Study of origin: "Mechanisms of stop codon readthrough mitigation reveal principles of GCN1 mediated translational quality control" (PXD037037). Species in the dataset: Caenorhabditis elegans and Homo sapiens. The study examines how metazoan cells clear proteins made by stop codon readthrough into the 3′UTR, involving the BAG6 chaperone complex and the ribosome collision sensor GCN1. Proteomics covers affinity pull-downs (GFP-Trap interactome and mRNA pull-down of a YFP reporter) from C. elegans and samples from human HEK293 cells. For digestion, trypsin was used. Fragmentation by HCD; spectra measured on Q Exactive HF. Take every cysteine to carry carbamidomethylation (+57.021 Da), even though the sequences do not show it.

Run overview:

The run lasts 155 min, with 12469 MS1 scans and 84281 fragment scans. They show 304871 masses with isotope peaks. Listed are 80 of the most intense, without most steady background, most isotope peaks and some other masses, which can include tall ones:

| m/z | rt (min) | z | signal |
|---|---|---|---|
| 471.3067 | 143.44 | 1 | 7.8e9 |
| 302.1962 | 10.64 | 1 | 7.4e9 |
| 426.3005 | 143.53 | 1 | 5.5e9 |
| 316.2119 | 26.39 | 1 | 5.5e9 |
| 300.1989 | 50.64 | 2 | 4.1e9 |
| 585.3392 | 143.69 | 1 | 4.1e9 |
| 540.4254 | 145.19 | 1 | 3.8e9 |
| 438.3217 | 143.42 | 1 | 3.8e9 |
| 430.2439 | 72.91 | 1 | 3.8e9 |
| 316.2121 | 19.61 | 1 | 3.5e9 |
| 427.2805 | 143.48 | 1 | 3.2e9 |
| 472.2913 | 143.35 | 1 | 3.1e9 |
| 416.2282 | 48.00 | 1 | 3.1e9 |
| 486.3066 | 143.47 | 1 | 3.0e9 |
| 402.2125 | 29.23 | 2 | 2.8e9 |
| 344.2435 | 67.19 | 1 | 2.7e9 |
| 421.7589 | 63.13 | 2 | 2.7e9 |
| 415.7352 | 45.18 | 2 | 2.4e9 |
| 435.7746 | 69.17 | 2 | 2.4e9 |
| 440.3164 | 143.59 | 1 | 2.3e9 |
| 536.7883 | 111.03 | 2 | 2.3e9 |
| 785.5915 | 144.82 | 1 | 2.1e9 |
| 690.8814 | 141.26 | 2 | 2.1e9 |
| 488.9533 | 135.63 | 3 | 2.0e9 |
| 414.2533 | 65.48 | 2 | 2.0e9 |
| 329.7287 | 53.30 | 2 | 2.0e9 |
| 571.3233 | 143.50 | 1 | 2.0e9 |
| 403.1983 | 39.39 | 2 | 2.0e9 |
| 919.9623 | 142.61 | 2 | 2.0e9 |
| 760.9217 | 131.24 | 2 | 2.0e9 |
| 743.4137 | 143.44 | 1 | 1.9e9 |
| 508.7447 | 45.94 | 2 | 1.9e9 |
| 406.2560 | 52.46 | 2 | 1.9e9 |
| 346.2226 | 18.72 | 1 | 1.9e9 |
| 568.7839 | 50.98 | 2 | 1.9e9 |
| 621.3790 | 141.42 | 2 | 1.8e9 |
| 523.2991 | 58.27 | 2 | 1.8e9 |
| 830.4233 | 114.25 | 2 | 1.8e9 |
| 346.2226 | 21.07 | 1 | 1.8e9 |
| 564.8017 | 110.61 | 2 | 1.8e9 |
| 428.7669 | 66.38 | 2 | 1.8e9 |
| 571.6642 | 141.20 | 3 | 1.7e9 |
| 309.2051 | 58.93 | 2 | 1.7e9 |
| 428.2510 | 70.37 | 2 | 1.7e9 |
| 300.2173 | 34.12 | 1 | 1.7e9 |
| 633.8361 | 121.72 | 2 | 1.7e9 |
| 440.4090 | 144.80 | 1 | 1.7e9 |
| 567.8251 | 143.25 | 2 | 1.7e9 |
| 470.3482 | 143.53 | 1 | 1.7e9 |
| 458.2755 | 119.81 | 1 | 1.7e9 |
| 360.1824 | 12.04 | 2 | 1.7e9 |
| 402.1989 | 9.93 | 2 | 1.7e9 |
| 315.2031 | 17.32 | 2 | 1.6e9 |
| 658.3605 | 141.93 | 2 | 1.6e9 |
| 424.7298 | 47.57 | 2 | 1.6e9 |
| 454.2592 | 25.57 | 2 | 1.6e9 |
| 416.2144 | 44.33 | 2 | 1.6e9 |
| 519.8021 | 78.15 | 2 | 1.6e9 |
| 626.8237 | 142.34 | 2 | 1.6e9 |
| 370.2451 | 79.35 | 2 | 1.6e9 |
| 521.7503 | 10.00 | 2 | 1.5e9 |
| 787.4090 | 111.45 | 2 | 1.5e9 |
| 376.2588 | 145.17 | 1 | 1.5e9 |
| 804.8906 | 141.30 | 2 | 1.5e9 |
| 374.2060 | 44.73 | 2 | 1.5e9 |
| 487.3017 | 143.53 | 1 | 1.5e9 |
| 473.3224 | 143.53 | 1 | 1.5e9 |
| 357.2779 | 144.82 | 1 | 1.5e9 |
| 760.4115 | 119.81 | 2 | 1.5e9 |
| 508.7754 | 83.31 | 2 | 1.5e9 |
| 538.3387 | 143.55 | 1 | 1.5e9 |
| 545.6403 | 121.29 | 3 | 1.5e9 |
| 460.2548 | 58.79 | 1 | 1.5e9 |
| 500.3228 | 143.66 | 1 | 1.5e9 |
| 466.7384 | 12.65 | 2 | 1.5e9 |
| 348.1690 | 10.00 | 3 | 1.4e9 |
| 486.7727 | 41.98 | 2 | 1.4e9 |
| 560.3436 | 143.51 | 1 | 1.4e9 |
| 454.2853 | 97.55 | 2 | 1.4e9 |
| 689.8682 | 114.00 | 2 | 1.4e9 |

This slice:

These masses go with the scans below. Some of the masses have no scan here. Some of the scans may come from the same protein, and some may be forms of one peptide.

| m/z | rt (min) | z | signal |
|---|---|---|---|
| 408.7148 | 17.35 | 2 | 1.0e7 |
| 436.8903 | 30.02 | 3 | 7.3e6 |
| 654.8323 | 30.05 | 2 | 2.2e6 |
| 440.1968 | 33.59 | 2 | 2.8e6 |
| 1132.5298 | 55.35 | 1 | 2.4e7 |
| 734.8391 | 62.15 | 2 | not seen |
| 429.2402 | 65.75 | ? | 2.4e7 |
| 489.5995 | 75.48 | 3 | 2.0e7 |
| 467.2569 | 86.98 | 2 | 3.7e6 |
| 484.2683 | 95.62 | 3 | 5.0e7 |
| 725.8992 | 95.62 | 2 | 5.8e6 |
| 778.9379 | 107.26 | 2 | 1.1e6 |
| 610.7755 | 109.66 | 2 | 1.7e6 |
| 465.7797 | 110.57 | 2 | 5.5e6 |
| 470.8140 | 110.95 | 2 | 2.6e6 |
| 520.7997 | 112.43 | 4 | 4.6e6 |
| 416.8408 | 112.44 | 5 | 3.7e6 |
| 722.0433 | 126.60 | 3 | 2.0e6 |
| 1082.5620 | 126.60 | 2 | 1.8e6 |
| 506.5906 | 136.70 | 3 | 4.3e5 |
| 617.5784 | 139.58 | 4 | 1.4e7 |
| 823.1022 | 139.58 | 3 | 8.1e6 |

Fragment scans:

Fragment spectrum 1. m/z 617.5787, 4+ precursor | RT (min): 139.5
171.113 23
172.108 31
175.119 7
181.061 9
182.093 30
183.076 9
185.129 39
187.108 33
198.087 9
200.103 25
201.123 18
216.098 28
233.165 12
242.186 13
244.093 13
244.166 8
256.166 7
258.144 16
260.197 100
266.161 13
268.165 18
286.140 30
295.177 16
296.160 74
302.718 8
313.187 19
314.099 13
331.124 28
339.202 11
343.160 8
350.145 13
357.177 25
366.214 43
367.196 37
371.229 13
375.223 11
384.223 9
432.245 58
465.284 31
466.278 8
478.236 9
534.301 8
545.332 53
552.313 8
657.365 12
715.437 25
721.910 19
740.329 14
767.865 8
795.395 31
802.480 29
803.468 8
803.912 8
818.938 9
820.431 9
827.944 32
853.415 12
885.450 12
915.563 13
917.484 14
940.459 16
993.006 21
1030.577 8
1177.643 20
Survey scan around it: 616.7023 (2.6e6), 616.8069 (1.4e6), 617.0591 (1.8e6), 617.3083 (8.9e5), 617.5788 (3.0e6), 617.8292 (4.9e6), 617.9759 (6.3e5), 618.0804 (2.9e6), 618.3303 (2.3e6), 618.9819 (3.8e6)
Fragment matches:
260.197  y2
296.160  b3-NH3
432.245  y4
545.332  y5
366.214  b4-H2O
185.129  int. AL
367.196  b4-NH3
187.108  int. VS
827.944  y15^2+
465.284  b5-H2O
172.108  a2
795.395  b8-H2O
182.093  b2-H2O
286.140  int. LGD
802.480  y8
216.098  int. SQ
331.124  int. SQD
715.437  y7
200.103  b2
357.177  int. ALGD
171.113  int. AV
993.006  y18^2+
1177.643  y11
313.187  b3
721.910  y13^2+
201.123  int. LS
295.177  b3-H2O
258.144  int. AVS
244.093  int. QD
371.229  int. LAVS
350.145  int. PDH
915.563  y9
266.161  int. HK
242.186  y2-H2O
885.450  y16^2+
375.223  y3
818.938  y15-H2O^2+
198.087  int. SQ-H2O
183.076  b2-NH3
384.223  b4
767.865  b14-H2O^2+
552.313  b6-H2O
1030.577  y10
256.166  int. ALA
Peptide candidates:
#1 QALAVSQDPDHKFDLSVALGDLK: 99%

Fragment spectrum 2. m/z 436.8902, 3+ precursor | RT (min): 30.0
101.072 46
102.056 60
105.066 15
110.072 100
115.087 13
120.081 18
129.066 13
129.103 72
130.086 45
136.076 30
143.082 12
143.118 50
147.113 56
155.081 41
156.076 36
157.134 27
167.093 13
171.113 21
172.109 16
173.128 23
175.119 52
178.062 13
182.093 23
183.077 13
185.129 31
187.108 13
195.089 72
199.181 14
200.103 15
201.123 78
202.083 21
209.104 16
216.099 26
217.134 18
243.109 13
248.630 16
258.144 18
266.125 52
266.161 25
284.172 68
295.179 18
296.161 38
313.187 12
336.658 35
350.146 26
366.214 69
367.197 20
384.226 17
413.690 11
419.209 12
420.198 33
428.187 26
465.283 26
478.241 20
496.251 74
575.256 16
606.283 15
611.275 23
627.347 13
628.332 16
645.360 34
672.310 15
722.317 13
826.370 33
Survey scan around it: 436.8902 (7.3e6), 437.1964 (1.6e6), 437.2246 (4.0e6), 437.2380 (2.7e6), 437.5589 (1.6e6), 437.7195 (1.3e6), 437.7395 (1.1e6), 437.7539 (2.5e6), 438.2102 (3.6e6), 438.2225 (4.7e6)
Compared with scan 1, the neutral mass is about 1158.64 Da lighter. The peaks in common include scan 1's b2, b3 and b4. Shifted by that mass, divided by the ion's charge: that scan's y15^2+ to 248.630 (y4^2+ here), y18^2+ to 413.690 (y7^2+ here).
Fragment matches:
110.072  imm(H)
496.251  y4
129.103  y1-H2O
366.214  b4-H2O
284.172  y2
147.113  y1
143.118  int. AV-CO
101.072  a1
130.086  y1-NH3
296.161  b3-NH3
826.370  y7
185.129  int. AL
157.134  int. AL-CO
350.146  int. PDH
465.283  b5-H2O
216.099  int. SQ
266.161  y2-H2O
182.093  b2-H2O
611.275  y5
171.113  int. AV
478.241  y4-H2O
367.197  b4-NH3
258.144  int. AVS
295.179  b3-H2O
384.226  b4
172.109  a2
248.630  y4^2+
200.103  b2
183.077  b2-NH3
187.108  int. VS
722.317  y6-NH3
313.187  b3
413.690  y7^2+
Peptide candidates:
#1 QALAVSQDPDHK: 99%

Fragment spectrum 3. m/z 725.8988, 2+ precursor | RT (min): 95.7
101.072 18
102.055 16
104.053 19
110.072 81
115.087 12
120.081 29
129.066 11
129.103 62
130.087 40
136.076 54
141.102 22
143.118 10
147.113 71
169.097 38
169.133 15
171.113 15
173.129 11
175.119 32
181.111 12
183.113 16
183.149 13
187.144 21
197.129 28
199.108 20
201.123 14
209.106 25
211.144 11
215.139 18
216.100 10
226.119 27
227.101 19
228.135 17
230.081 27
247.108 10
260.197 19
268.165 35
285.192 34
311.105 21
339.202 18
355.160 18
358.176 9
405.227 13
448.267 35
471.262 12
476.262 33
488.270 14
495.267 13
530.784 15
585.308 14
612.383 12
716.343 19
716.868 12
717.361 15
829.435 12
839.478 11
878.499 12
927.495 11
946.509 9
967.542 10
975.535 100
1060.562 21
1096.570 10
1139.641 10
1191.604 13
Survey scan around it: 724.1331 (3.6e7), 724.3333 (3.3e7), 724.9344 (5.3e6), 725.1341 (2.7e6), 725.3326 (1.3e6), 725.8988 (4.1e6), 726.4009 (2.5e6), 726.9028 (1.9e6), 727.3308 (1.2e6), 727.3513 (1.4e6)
Fragment matches:
975.535  y8
110.072  imm(H)
147.113  y1
129.103  y1-H2O
136.076  imm(Y)
130.087  y1-NH3
169.097  b2
268.165  b3
448.267  a5
476.262  b5
197.129  int. PV
141.102  a2
1060.562  b10
716.343  int. PPYINM
104.053  imm(M)
260.197  y2
339.202  b4
228.135  int. IN
169.133  int. PV-CO
171.113  int. VA
530.784  b10^2+
488.270  y8^2+
1191.604  b11
405.227  int. PVAH
471.262  int. PPYI
143.118  int. VA-CO
946.509  b9
358.176  int. PPY
Peptide candidates:
#1 APVAHPPYINMIK: 99%

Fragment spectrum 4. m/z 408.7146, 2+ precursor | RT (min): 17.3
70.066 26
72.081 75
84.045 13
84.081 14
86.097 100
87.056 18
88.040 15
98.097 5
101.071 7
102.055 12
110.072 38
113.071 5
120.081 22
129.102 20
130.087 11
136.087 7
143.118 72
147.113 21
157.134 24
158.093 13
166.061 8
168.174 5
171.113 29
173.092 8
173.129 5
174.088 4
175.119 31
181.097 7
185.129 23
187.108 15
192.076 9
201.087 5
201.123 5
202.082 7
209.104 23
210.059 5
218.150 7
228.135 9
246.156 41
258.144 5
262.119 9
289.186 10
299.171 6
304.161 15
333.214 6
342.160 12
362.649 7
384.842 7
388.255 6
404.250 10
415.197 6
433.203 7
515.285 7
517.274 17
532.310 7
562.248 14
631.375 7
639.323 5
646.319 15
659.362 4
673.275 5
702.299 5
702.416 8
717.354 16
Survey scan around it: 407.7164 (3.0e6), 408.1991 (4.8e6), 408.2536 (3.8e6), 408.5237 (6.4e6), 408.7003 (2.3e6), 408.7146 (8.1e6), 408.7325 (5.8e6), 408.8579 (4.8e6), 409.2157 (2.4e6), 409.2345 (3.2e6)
Fragment matches:
72.081  imm(V)
143.118  a2
246.156  y2
175.119  y1
171.113  b2
517.274  y5
717.354  y7
646.319  y6
88.040  imm(D)
158.093  y1-NH3
84.045  imm(E-H2O)
102.055  imm(E)
Peptide candidates:
#1 VAEGVDAR: 95%

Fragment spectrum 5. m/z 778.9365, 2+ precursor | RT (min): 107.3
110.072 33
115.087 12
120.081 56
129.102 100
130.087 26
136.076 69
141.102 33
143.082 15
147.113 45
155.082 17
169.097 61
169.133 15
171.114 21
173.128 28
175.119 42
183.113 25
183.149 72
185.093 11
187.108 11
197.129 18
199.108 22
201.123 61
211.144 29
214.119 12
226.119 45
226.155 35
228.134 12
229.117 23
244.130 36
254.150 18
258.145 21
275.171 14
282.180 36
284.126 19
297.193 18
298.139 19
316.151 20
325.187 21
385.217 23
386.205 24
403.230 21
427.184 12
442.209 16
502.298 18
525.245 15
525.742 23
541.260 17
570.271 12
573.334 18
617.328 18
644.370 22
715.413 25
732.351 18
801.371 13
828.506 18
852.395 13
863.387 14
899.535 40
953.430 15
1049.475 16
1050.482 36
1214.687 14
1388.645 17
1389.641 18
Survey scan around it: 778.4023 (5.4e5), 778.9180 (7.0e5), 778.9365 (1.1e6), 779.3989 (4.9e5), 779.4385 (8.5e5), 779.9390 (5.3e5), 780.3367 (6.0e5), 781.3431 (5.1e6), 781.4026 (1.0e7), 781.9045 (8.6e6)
Fragment matches:
129.102  y1-H2O
226.119  b3-H2O
147.113  y1
899.535  y9
244.130  b3
130.087  y1-NH3
715.413  y7
386.205  y3-NH3
385.217  y3-H2O
644.370  y6
258.145  y2-NH3
325.187  b4-H2O
403.230  y3
316.151  int. TVD
298.139  int. TVD-H2O
828.506  y8
502.298  y4
573.334  y5
541.260  b6-H2O
143.082  b2
275.171  y2
1214.687  y12
214.119  int. AAA
115.087  a2
Peptide candidates:
#1 AATVDTVALAAAVQQK: 99%

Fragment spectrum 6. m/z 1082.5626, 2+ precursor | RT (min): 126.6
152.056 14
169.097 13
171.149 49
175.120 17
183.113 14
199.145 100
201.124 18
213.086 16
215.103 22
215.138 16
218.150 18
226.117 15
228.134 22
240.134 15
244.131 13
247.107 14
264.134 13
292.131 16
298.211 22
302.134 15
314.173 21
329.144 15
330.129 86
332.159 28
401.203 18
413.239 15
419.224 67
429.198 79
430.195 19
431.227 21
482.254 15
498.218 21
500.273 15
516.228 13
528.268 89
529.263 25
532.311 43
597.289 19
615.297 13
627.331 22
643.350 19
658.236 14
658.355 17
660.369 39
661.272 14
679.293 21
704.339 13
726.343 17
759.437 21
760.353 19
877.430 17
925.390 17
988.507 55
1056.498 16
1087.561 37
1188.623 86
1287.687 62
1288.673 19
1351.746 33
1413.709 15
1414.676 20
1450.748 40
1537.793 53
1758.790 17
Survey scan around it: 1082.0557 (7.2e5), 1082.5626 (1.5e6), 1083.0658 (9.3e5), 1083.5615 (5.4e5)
Fragment matches:
199.145  b2
528.268  b5
1188.623  y11
330.129  int. VDD
429.198  int. VVDD
419.224  y4
1287.687  y12
988.507  y9
1537.793  y14
171.149  a2
532.311  y5
1450.748  y13
660.369  y6
1087.561  y10
228.134  int. VQ
298.211  b3
215.103  int. VD
627.331  b6
314.173  int. VVD
759.437  y7
643.350  y6-NH3
430.195  int. TVND
201.124  int. VT
877.430  b8
215.138  int. IT
500.273  a5
413.239  b4
302.134  int. DVS
329.144  int. VND
183.113  int. VT-H2O
244.131  y2-NH3
Peptide candidates:
#1 VVVDDVSYVTVNDVQITGNK: 99%

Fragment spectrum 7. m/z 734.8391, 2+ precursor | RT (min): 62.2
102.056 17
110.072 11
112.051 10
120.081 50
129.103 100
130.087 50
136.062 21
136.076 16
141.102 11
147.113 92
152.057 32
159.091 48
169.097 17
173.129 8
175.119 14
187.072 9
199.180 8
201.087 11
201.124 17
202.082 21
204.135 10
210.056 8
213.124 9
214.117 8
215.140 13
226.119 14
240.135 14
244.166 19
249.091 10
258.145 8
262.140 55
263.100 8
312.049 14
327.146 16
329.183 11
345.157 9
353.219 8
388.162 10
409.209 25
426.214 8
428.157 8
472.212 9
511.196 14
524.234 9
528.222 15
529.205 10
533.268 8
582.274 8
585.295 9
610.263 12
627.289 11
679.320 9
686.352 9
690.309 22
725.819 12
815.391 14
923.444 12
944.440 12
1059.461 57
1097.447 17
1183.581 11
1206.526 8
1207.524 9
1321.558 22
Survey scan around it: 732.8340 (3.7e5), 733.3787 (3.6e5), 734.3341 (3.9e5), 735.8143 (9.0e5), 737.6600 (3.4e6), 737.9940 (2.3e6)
Fragment matches:
129.103  y1-H2O
147.113  y1
262.140  y2
130.087  y1-NH3
120.081  imm(F)
1321.558  b11
1097.447  y9
102.056  imm(E)
725.819  precursor-NH3^2+
1207.524  b10 isotope
353.219  b3-H2O
1206.526  b10
Peptide candidates:
#1 KIEPMEDSFEDK as its M+1 isotope: 45%

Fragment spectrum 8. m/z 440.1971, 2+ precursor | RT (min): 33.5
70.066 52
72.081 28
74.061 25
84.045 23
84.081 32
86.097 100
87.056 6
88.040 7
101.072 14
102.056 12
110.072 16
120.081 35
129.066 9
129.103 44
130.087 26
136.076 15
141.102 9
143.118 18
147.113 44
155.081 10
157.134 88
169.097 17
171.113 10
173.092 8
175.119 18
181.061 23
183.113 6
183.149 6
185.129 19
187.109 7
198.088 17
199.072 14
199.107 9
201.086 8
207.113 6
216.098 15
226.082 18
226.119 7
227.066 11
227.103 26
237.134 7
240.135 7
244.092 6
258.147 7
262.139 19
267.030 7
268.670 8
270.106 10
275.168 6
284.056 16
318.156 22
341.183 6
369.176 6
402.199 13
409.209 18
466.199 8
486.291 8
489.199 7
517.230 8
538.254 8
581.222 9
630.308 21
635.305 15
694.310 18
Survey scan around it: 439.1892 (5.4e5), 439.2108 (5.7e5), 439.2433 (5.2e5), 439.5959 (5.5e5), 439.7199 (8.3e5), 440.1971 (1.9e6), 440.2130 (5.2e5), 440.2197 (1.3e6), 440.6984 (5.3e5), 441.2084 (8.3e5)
Fragment matches: nothing assigned
Peptide candidates: no reliable match

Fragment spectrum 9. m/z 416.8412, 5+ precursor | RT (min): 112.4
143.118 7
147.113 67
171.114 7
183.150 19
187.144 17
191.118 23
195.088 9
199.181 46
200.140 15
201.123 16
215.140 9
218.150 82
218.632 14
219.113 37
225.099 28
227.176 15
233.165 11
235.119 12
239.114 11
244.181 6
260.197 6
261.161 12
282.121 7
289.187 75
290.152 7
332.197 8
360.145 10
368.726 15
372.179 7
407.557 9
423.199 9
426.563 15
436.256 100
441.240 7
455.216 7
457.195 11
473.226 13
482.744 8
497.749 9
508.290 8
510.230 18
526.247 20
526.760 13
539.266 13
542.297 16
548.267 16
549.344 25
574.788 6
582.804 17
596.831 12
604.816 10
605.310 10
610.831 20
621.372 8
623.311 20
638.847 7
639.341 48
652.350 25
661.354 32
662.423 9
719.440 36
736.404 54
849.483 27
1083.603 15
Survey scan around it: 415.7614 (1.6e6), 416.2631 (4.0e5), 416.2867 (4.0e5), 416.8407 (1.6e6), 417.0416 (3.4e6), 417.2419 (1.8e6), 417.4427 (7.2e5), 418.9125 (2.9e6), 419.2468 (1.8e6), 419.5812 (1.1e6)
Fragment matches:
436.256  y4
218.150  y2
289.187  y3
147.113  y1
736.404  b7
199.181  a2
219.113  int. FA
661.354  b12^2+
225.099  int. SH
849.483  b8
652.350  b12-H2O^2+
549.344  y5
191.118  int. FA-CO
610.831  b11^2+
542.297  b10^2+
201.123  y2-NH3
227.176  b2
200.140  y2-H2O
1083.603  b10
218.632  y4^2+
473.226  int. PHHT
261.161  int. IF
235.119  int. PH
233.165  int. IF-CO
239.114  int. HT
407.557  b11^3+
195.088  int. HG
423.199  int. HGID
662.423  y6
332.197  int. IFA
508.290  b5
621.372  b6
143.118  int. GI-CO
441.240  b12^3+
171.114  int. GI
290.152  int. FAA
372.179  int. PHH
282.121  int. SHG
Peptide candidates:
#1 LISHGIDIPHHTPLIFAAK: 99%

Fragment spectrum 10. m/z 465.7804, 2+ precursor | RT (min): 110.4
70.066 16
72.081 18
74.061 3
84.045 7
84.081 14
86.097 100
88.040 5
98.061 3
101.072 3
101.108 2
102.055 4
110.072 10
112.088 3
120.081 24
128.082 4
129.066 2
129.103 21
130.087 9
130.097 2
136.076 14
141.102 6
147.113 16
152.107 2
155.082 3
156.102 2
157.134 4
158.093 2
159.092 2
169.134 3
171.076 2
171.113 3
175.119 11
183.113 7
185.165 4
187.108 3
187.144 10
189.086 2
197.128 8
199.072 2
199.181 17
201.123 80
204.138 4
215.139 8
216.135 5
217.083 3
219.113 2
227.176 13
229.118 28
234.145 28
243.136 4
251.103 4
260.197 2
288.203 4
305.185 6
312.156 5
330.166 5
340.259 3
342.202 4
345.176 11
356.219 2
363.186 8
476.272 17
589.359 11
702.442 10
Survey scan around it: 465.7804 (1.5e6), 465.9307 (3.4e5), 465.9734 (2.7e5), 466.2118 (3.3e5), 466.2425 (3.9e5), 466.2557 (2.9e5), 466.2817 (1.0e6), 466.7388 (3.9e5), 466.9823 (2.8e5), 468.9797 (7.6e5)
Fragment matches:
86.097  imm(L/I)
201.123  a2
229.118  b2
234.145  y2
129.103  y1-H2O
476.272  y4
199.181  int. LL-CO
147.113  y1
84.081  imm(K-NH3)
227.176  int. LL
589.359  y5
345.176  y3-H2O
702.442  y6
130.087  y1-NH3
363.186  y3
215.139  int. LE-CO
84.045  imm(E-H2O)
312.156  int. LES-H2O
88.040  a1
216.135  y2-H2O
330.166  int. LES
342.202  b3
102.055  imm(E)
243.136  int. LE
340.259  int. LLI
217.083  int. ES
356.219  int. ILE
199.072  int. ES-H2O
189.086  int. ES-CO
101.108  imm(K)
Peptide candidates:
#1 DLLILESK: 99%

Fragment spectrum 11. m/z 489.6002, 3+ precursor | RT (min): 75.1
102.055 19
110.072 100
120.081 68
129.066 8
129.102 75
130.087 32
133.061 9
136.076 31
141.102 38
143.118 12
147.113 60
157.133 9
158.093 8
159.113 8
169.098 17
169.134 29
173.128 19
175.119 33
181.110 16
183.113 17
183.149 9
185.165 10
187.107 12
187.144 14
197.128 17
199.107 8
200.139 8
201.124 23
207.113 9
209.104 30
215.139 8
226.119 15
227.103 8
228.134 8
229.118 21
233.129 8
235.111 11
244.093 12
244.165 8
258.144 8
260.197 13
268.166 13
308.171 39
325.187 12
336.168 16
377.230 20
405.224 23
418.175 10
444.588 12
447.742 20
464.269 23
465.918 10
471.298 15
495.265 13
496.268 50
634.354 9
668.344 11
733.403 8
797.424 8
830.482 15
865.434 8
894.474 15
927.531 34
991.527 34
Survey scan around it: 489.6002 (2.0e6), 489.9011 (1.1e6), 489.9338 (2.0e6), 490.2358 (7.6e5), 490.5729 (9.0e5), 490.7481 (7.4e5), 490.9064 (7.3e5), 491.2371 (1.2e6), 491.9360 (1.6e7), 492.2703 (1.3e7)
Compared with scan 3, the neutral mass is about 16.00 Da heavier. Recurring here: scan 3's b2, b3, y1 and y2. Moved by the same mass, divided by the ion's charge: that scan's y8 to 991.527, y8^2+ to 496.268.
Fragment matches:
110.072  imm(H)
129.102  y1-H2O
147.113  y1
496.268  y8^2+
308.171  int. VAH
141.102  a2
991.527  y8
927.531  y8-CH4SO
130.087  y1-NH3
136.076  imm(Y)
405.224  int. PVAH
464.269  y8-CH4SO^2+
447.742  y7^2+
169.098  b2
894.474  y7
830.482  y7-CH4SO
260.197  y2
268.166  b3
465.918  y12^3+
634.354  y5
797.424  y6
Peptide candidates:
#1 APVAHPPYINM[Oxidation]IK: 99%

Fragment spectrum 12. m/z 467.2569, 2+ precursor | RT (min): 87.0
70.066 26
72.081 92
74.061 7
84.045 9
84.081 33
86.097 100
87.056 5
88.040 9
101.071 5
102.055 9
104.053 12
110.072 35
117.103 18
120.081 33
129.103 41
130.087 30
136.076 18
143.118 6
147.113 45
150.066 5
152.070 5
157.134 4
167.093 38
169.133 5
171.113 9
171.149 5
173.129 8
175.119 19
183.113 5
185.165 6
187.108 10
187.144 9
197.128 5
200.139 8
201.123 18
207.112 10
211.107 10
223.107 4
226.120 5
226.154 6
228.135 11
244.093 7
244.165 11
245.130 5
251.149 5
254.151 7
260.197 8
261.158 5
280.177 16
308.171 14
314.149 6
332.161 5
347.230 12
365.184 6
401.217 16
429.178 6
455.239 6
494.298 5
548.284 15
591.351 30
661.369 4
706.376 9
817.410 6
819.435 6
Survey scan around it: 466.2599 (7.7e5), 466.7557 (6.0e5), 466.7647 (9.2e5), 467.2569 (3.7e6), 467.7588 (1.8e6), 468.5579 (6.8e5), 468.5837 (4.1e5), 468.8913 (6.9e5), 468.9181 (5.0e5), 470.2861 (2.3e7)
Fragment matches:
86.097  imm(L/I)
72.081  imm(V)
147.113  y1
129.103  y1-H2O
84.081  imm(K-NH3)
120.081  imm(F)
130.087  y1-NH3
591.351  y5
70.066  imm(P)
201.123  int. SL
347.230  y3
228.135  b2
211.107  b2-NH3
88.040  imm(D)
706.376  y6
84.045  imm(Q-NH3)
200.139  a2
173.129  int. SL-CO
260.197  y2
244.093  int. QD
314.149  int. PFS-H2O
817.410  y7-NH3
101.071  imm(Q)
332.161  int. PFS
494.298  y4
183.113  int. SL-H2O
245.130  int. PF
Peptide candidates:
#1 VQDPFSLK: 99%

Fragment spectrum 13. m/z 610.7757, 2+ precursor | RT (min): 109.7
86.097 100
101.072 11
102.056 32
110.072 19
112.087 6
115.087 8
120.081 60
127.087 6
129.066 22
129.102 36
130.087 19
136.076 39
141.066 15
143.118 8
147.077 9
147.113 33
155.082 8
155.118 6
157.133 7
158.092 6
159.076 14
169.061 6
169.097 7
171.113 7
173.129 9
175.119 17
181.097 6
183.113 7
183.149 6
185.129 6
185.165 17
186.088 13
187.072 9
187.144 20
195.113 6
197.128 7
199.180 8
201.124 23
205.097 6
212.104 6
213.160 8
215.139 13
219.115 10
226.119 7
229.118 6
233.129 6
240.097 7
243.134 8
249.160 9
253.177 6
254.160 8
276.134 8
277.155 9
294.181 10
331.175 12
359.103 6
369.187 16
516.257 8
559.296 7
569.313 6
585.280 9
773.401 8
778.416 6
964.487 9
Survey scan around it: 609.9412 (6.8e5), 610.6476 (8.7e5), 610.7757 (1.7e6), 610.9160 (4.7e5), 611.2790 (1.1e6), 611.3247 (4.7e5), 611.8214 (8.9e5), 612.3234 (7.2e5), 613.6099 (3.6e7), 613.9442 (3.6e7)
Fragment matches:
120.081  imm(F)
129.102  y1-H2O
147.113  y1
102.056  a1
130.087  y1-NH3
101.072  imm(Q)
294.181  y2
277.155  y2-NH3
773.401  y6
276.134  int. AGF
569.313  y4
359.103  b3-H2O
Peptide candidates:
#1 ECSAGFFQFK: 75%

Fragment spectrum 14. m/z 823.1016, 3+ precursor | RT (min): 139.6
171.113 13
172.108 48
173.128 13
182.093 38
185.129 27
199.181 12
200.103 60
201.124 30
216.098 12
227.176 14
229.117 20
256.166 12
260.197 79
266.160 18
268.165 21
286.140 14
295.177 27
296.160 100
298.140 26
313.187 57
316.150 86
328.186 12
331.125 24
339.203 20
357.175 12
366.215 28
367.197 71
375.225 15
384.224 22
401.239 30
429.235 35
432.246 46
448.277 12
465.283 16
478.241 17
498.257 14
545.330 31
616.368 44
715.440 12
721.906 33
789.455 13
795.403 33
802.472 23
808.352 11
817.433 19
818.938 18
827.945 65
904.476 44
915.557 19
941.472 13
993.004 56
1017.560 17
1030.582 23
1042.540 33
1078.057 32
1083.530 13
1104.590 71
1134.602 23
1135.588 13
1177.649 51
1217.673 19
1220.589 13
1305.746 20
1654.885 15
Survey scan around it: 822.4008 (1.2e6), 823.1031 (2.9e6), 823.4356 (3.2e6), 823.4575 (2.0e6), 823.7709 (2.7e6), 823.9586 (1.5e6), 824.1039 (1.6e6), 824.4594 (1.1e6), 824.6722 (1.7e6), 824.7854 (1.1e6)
The same neutral mass as scan 1, in a different charge state and at about the same time. The peaks in common include that scan's y7, y8, y9, y10, y11, y13^2+, y15^2+ and y18^2+.
Fragment matches:
296.160  b3-NH3
316.150  int. DLS
260.197  y2
367.197  b4-NH3
827.945  y15^2+
200.103  b2
313.187  b3
993.004  y18^2+
1177.649  y11
172.108  a2
432.246  y4
616.368  y6
182.093  b2-H2O
721.906  y13^2+
1042.540  y19^2+
795.403  b8-H2O
1078.057  y20^2+
545.330  y5
201.124  int. LS
366.215  b4-H2O
185.129  int. AL
295.177  b3-H2O
298.140  int. DLS-H2O
331.125  int. SQD
1134.602  y21^2+
1030.582  y10
802.472  y8
384.224  b4
1305.746  y12
229.117  int. DL
915.557  y9
817.433  precursor-NH3^3+
818.938  y15-H2O^2+
266.160  int. HK
478.241  int. PDHK
465.283  b5-H2O
375.225  y3
1654.885  y15
286.140  int. LGD
171.113  int. AV
173.128  int. LS-CO
357.175  int. ALGD
216.098  int. SQ
256.166  int. ALA
715.440  y7
Peptide candidates:
#1 QALAVSQDPDHKFDLSVALGDLK: 99%

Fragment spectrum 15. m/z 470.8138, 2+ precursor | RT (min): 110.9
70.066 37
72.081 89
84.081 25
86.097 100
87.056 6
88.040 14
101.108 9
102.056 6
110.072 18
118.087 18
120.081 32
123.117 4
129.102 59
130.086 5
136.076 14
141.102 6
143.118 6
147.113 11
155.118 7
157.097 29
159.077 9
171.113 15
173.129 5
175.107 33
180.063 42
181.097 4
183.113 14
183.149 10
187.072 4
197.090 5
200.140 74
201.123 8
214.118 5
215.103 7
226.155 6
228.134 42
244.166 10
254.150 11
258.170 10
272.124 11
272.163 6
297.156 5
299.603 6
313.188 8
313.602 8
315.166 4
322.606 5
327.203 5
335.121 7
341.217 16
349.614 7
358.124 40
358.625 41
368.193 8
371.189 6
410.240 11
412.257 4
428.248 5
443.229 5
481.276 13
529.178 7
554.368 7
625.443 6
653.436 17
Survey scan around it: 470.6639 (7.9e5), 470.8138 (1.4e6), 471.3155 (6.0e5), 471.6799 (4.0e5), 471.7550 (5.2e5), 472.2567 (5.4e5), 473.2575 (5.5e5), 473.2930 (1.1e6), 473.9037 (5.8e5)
Fragment matches:
86.097  imm(L/I)
72.081  imm(V)
175.107  y2
157.097  y2-H2O
84.081  imm(K-NH3)
118.087  y1
653.436  b7
101.108  a1
313.188  int. VVGG
554.368  b6
625.443  a7
214.118  int. VGG
327.203  int. GGVI
Peptide candidates:
#1 KIVVGGVIGV: 75%

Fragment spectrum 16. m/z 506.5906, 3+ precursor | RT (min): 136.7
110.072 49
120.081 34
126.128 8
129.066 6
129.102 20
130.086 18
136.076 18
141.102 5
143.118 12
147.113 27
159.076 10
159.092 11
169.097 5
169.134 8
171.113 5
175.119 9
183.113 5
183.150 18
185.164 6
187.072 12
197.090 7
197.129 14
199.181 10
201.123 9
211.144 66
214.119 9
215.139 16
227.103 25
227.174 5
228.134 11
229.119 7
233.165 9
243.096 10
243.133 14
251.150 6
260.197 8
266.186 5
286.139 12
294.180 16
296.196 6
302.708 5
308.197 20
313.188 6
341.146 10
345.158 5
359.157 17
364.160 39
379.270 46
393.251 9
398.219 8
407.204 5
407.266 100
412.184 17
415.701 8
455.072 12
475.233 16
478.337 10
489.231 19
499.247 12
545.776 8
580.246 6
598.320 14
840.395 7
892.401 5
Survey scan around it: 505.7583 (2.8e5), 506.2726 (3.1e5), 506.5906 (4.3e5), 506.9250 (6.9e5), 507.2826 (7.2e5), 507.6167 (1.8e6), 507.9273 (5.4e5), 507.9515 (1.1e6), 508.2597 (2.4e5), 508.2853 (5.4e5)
Fragment matches: nothing assigned
Peptide candidates: no peptide assigned

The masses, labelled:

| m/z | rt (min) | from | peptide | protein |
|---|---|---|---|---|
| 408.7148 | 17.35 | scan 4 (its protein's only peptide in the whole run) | VAEGVDAR | Acyl-coenzyme A thioesterase 8 (Q9U1Q5) (rests on one peptide) |
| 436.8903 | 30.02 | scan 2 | QALAVSQDPDHK | copb-2 |
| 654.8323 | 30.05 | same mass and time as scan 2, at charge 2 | QALAVSQDPDHK | copb-2 |
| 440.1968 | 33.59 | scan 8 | not assigned | - |
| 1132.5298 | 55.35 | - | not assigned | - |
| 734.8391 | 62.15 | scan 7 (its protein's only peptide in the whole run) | KIEPMEDSFEDK as its M+1 isotope (only a guess) | zwl-1, if the peptide is right (rests on one peptide) |
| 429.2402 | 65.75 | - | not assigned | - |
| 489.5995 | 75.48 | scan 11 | APVAHPPYINM[Oxidation]IK | his-24 |
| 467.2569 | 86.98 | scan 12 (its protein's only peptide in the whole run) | VQDPFSLK | BEN domain-containing protein (G5EE62) (rests on one peptide) |
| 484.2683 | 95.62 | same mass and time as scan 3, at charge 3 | APVAHPPYINMIK | his-24 |
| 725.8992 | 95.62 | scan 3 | APVAHPPYINMIK | his-24 |
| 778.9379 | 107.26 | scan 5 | AATVDTVALAAAVQQK | prp-40 |
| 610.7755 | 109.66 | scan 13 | ECSAGFFQFK (uncertain) | irld-14, if the peptide is right |
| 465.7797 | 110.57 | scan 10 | DLLILESK | irld-14 |
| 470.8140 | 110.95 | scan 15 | KIVVGGVIGV (uncertain) | lys-1, if the peptide is right |
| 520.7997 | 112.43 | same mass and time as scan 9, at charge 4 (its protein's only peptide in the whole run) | LISHGIDIPHHTPLIFAAK | atg-5 (rests on one peptide) |
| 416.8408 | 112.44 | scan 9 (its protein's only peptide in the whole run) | LISHGIDIPHHTPLIFAAK | atg-5 (rests on one peptide) |
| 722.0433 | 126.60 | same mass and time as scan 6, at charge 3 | VVVDDVSYVTVNDVQITGNK | Y73F4A.1 |
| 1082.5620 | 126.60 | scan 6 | VVVDDVSYVTVNDVQITGNK | Y73F4A.1 |
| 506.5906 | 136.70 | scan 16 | not assigned | - |
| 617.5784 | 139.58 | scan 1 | QALAVSQDPDHKFDLSVALGDLK | copb-2 |
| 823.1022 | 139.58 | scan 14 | QALAVSQDPDHKFDLSVALGDLK | copb-2 |

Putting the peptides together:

- Scans 1, 2 and 14: 2 peptides of Probable coatomer subunit beta' (copb-2, Q20168). These scans cover residues 632-654 of its 1000 residues.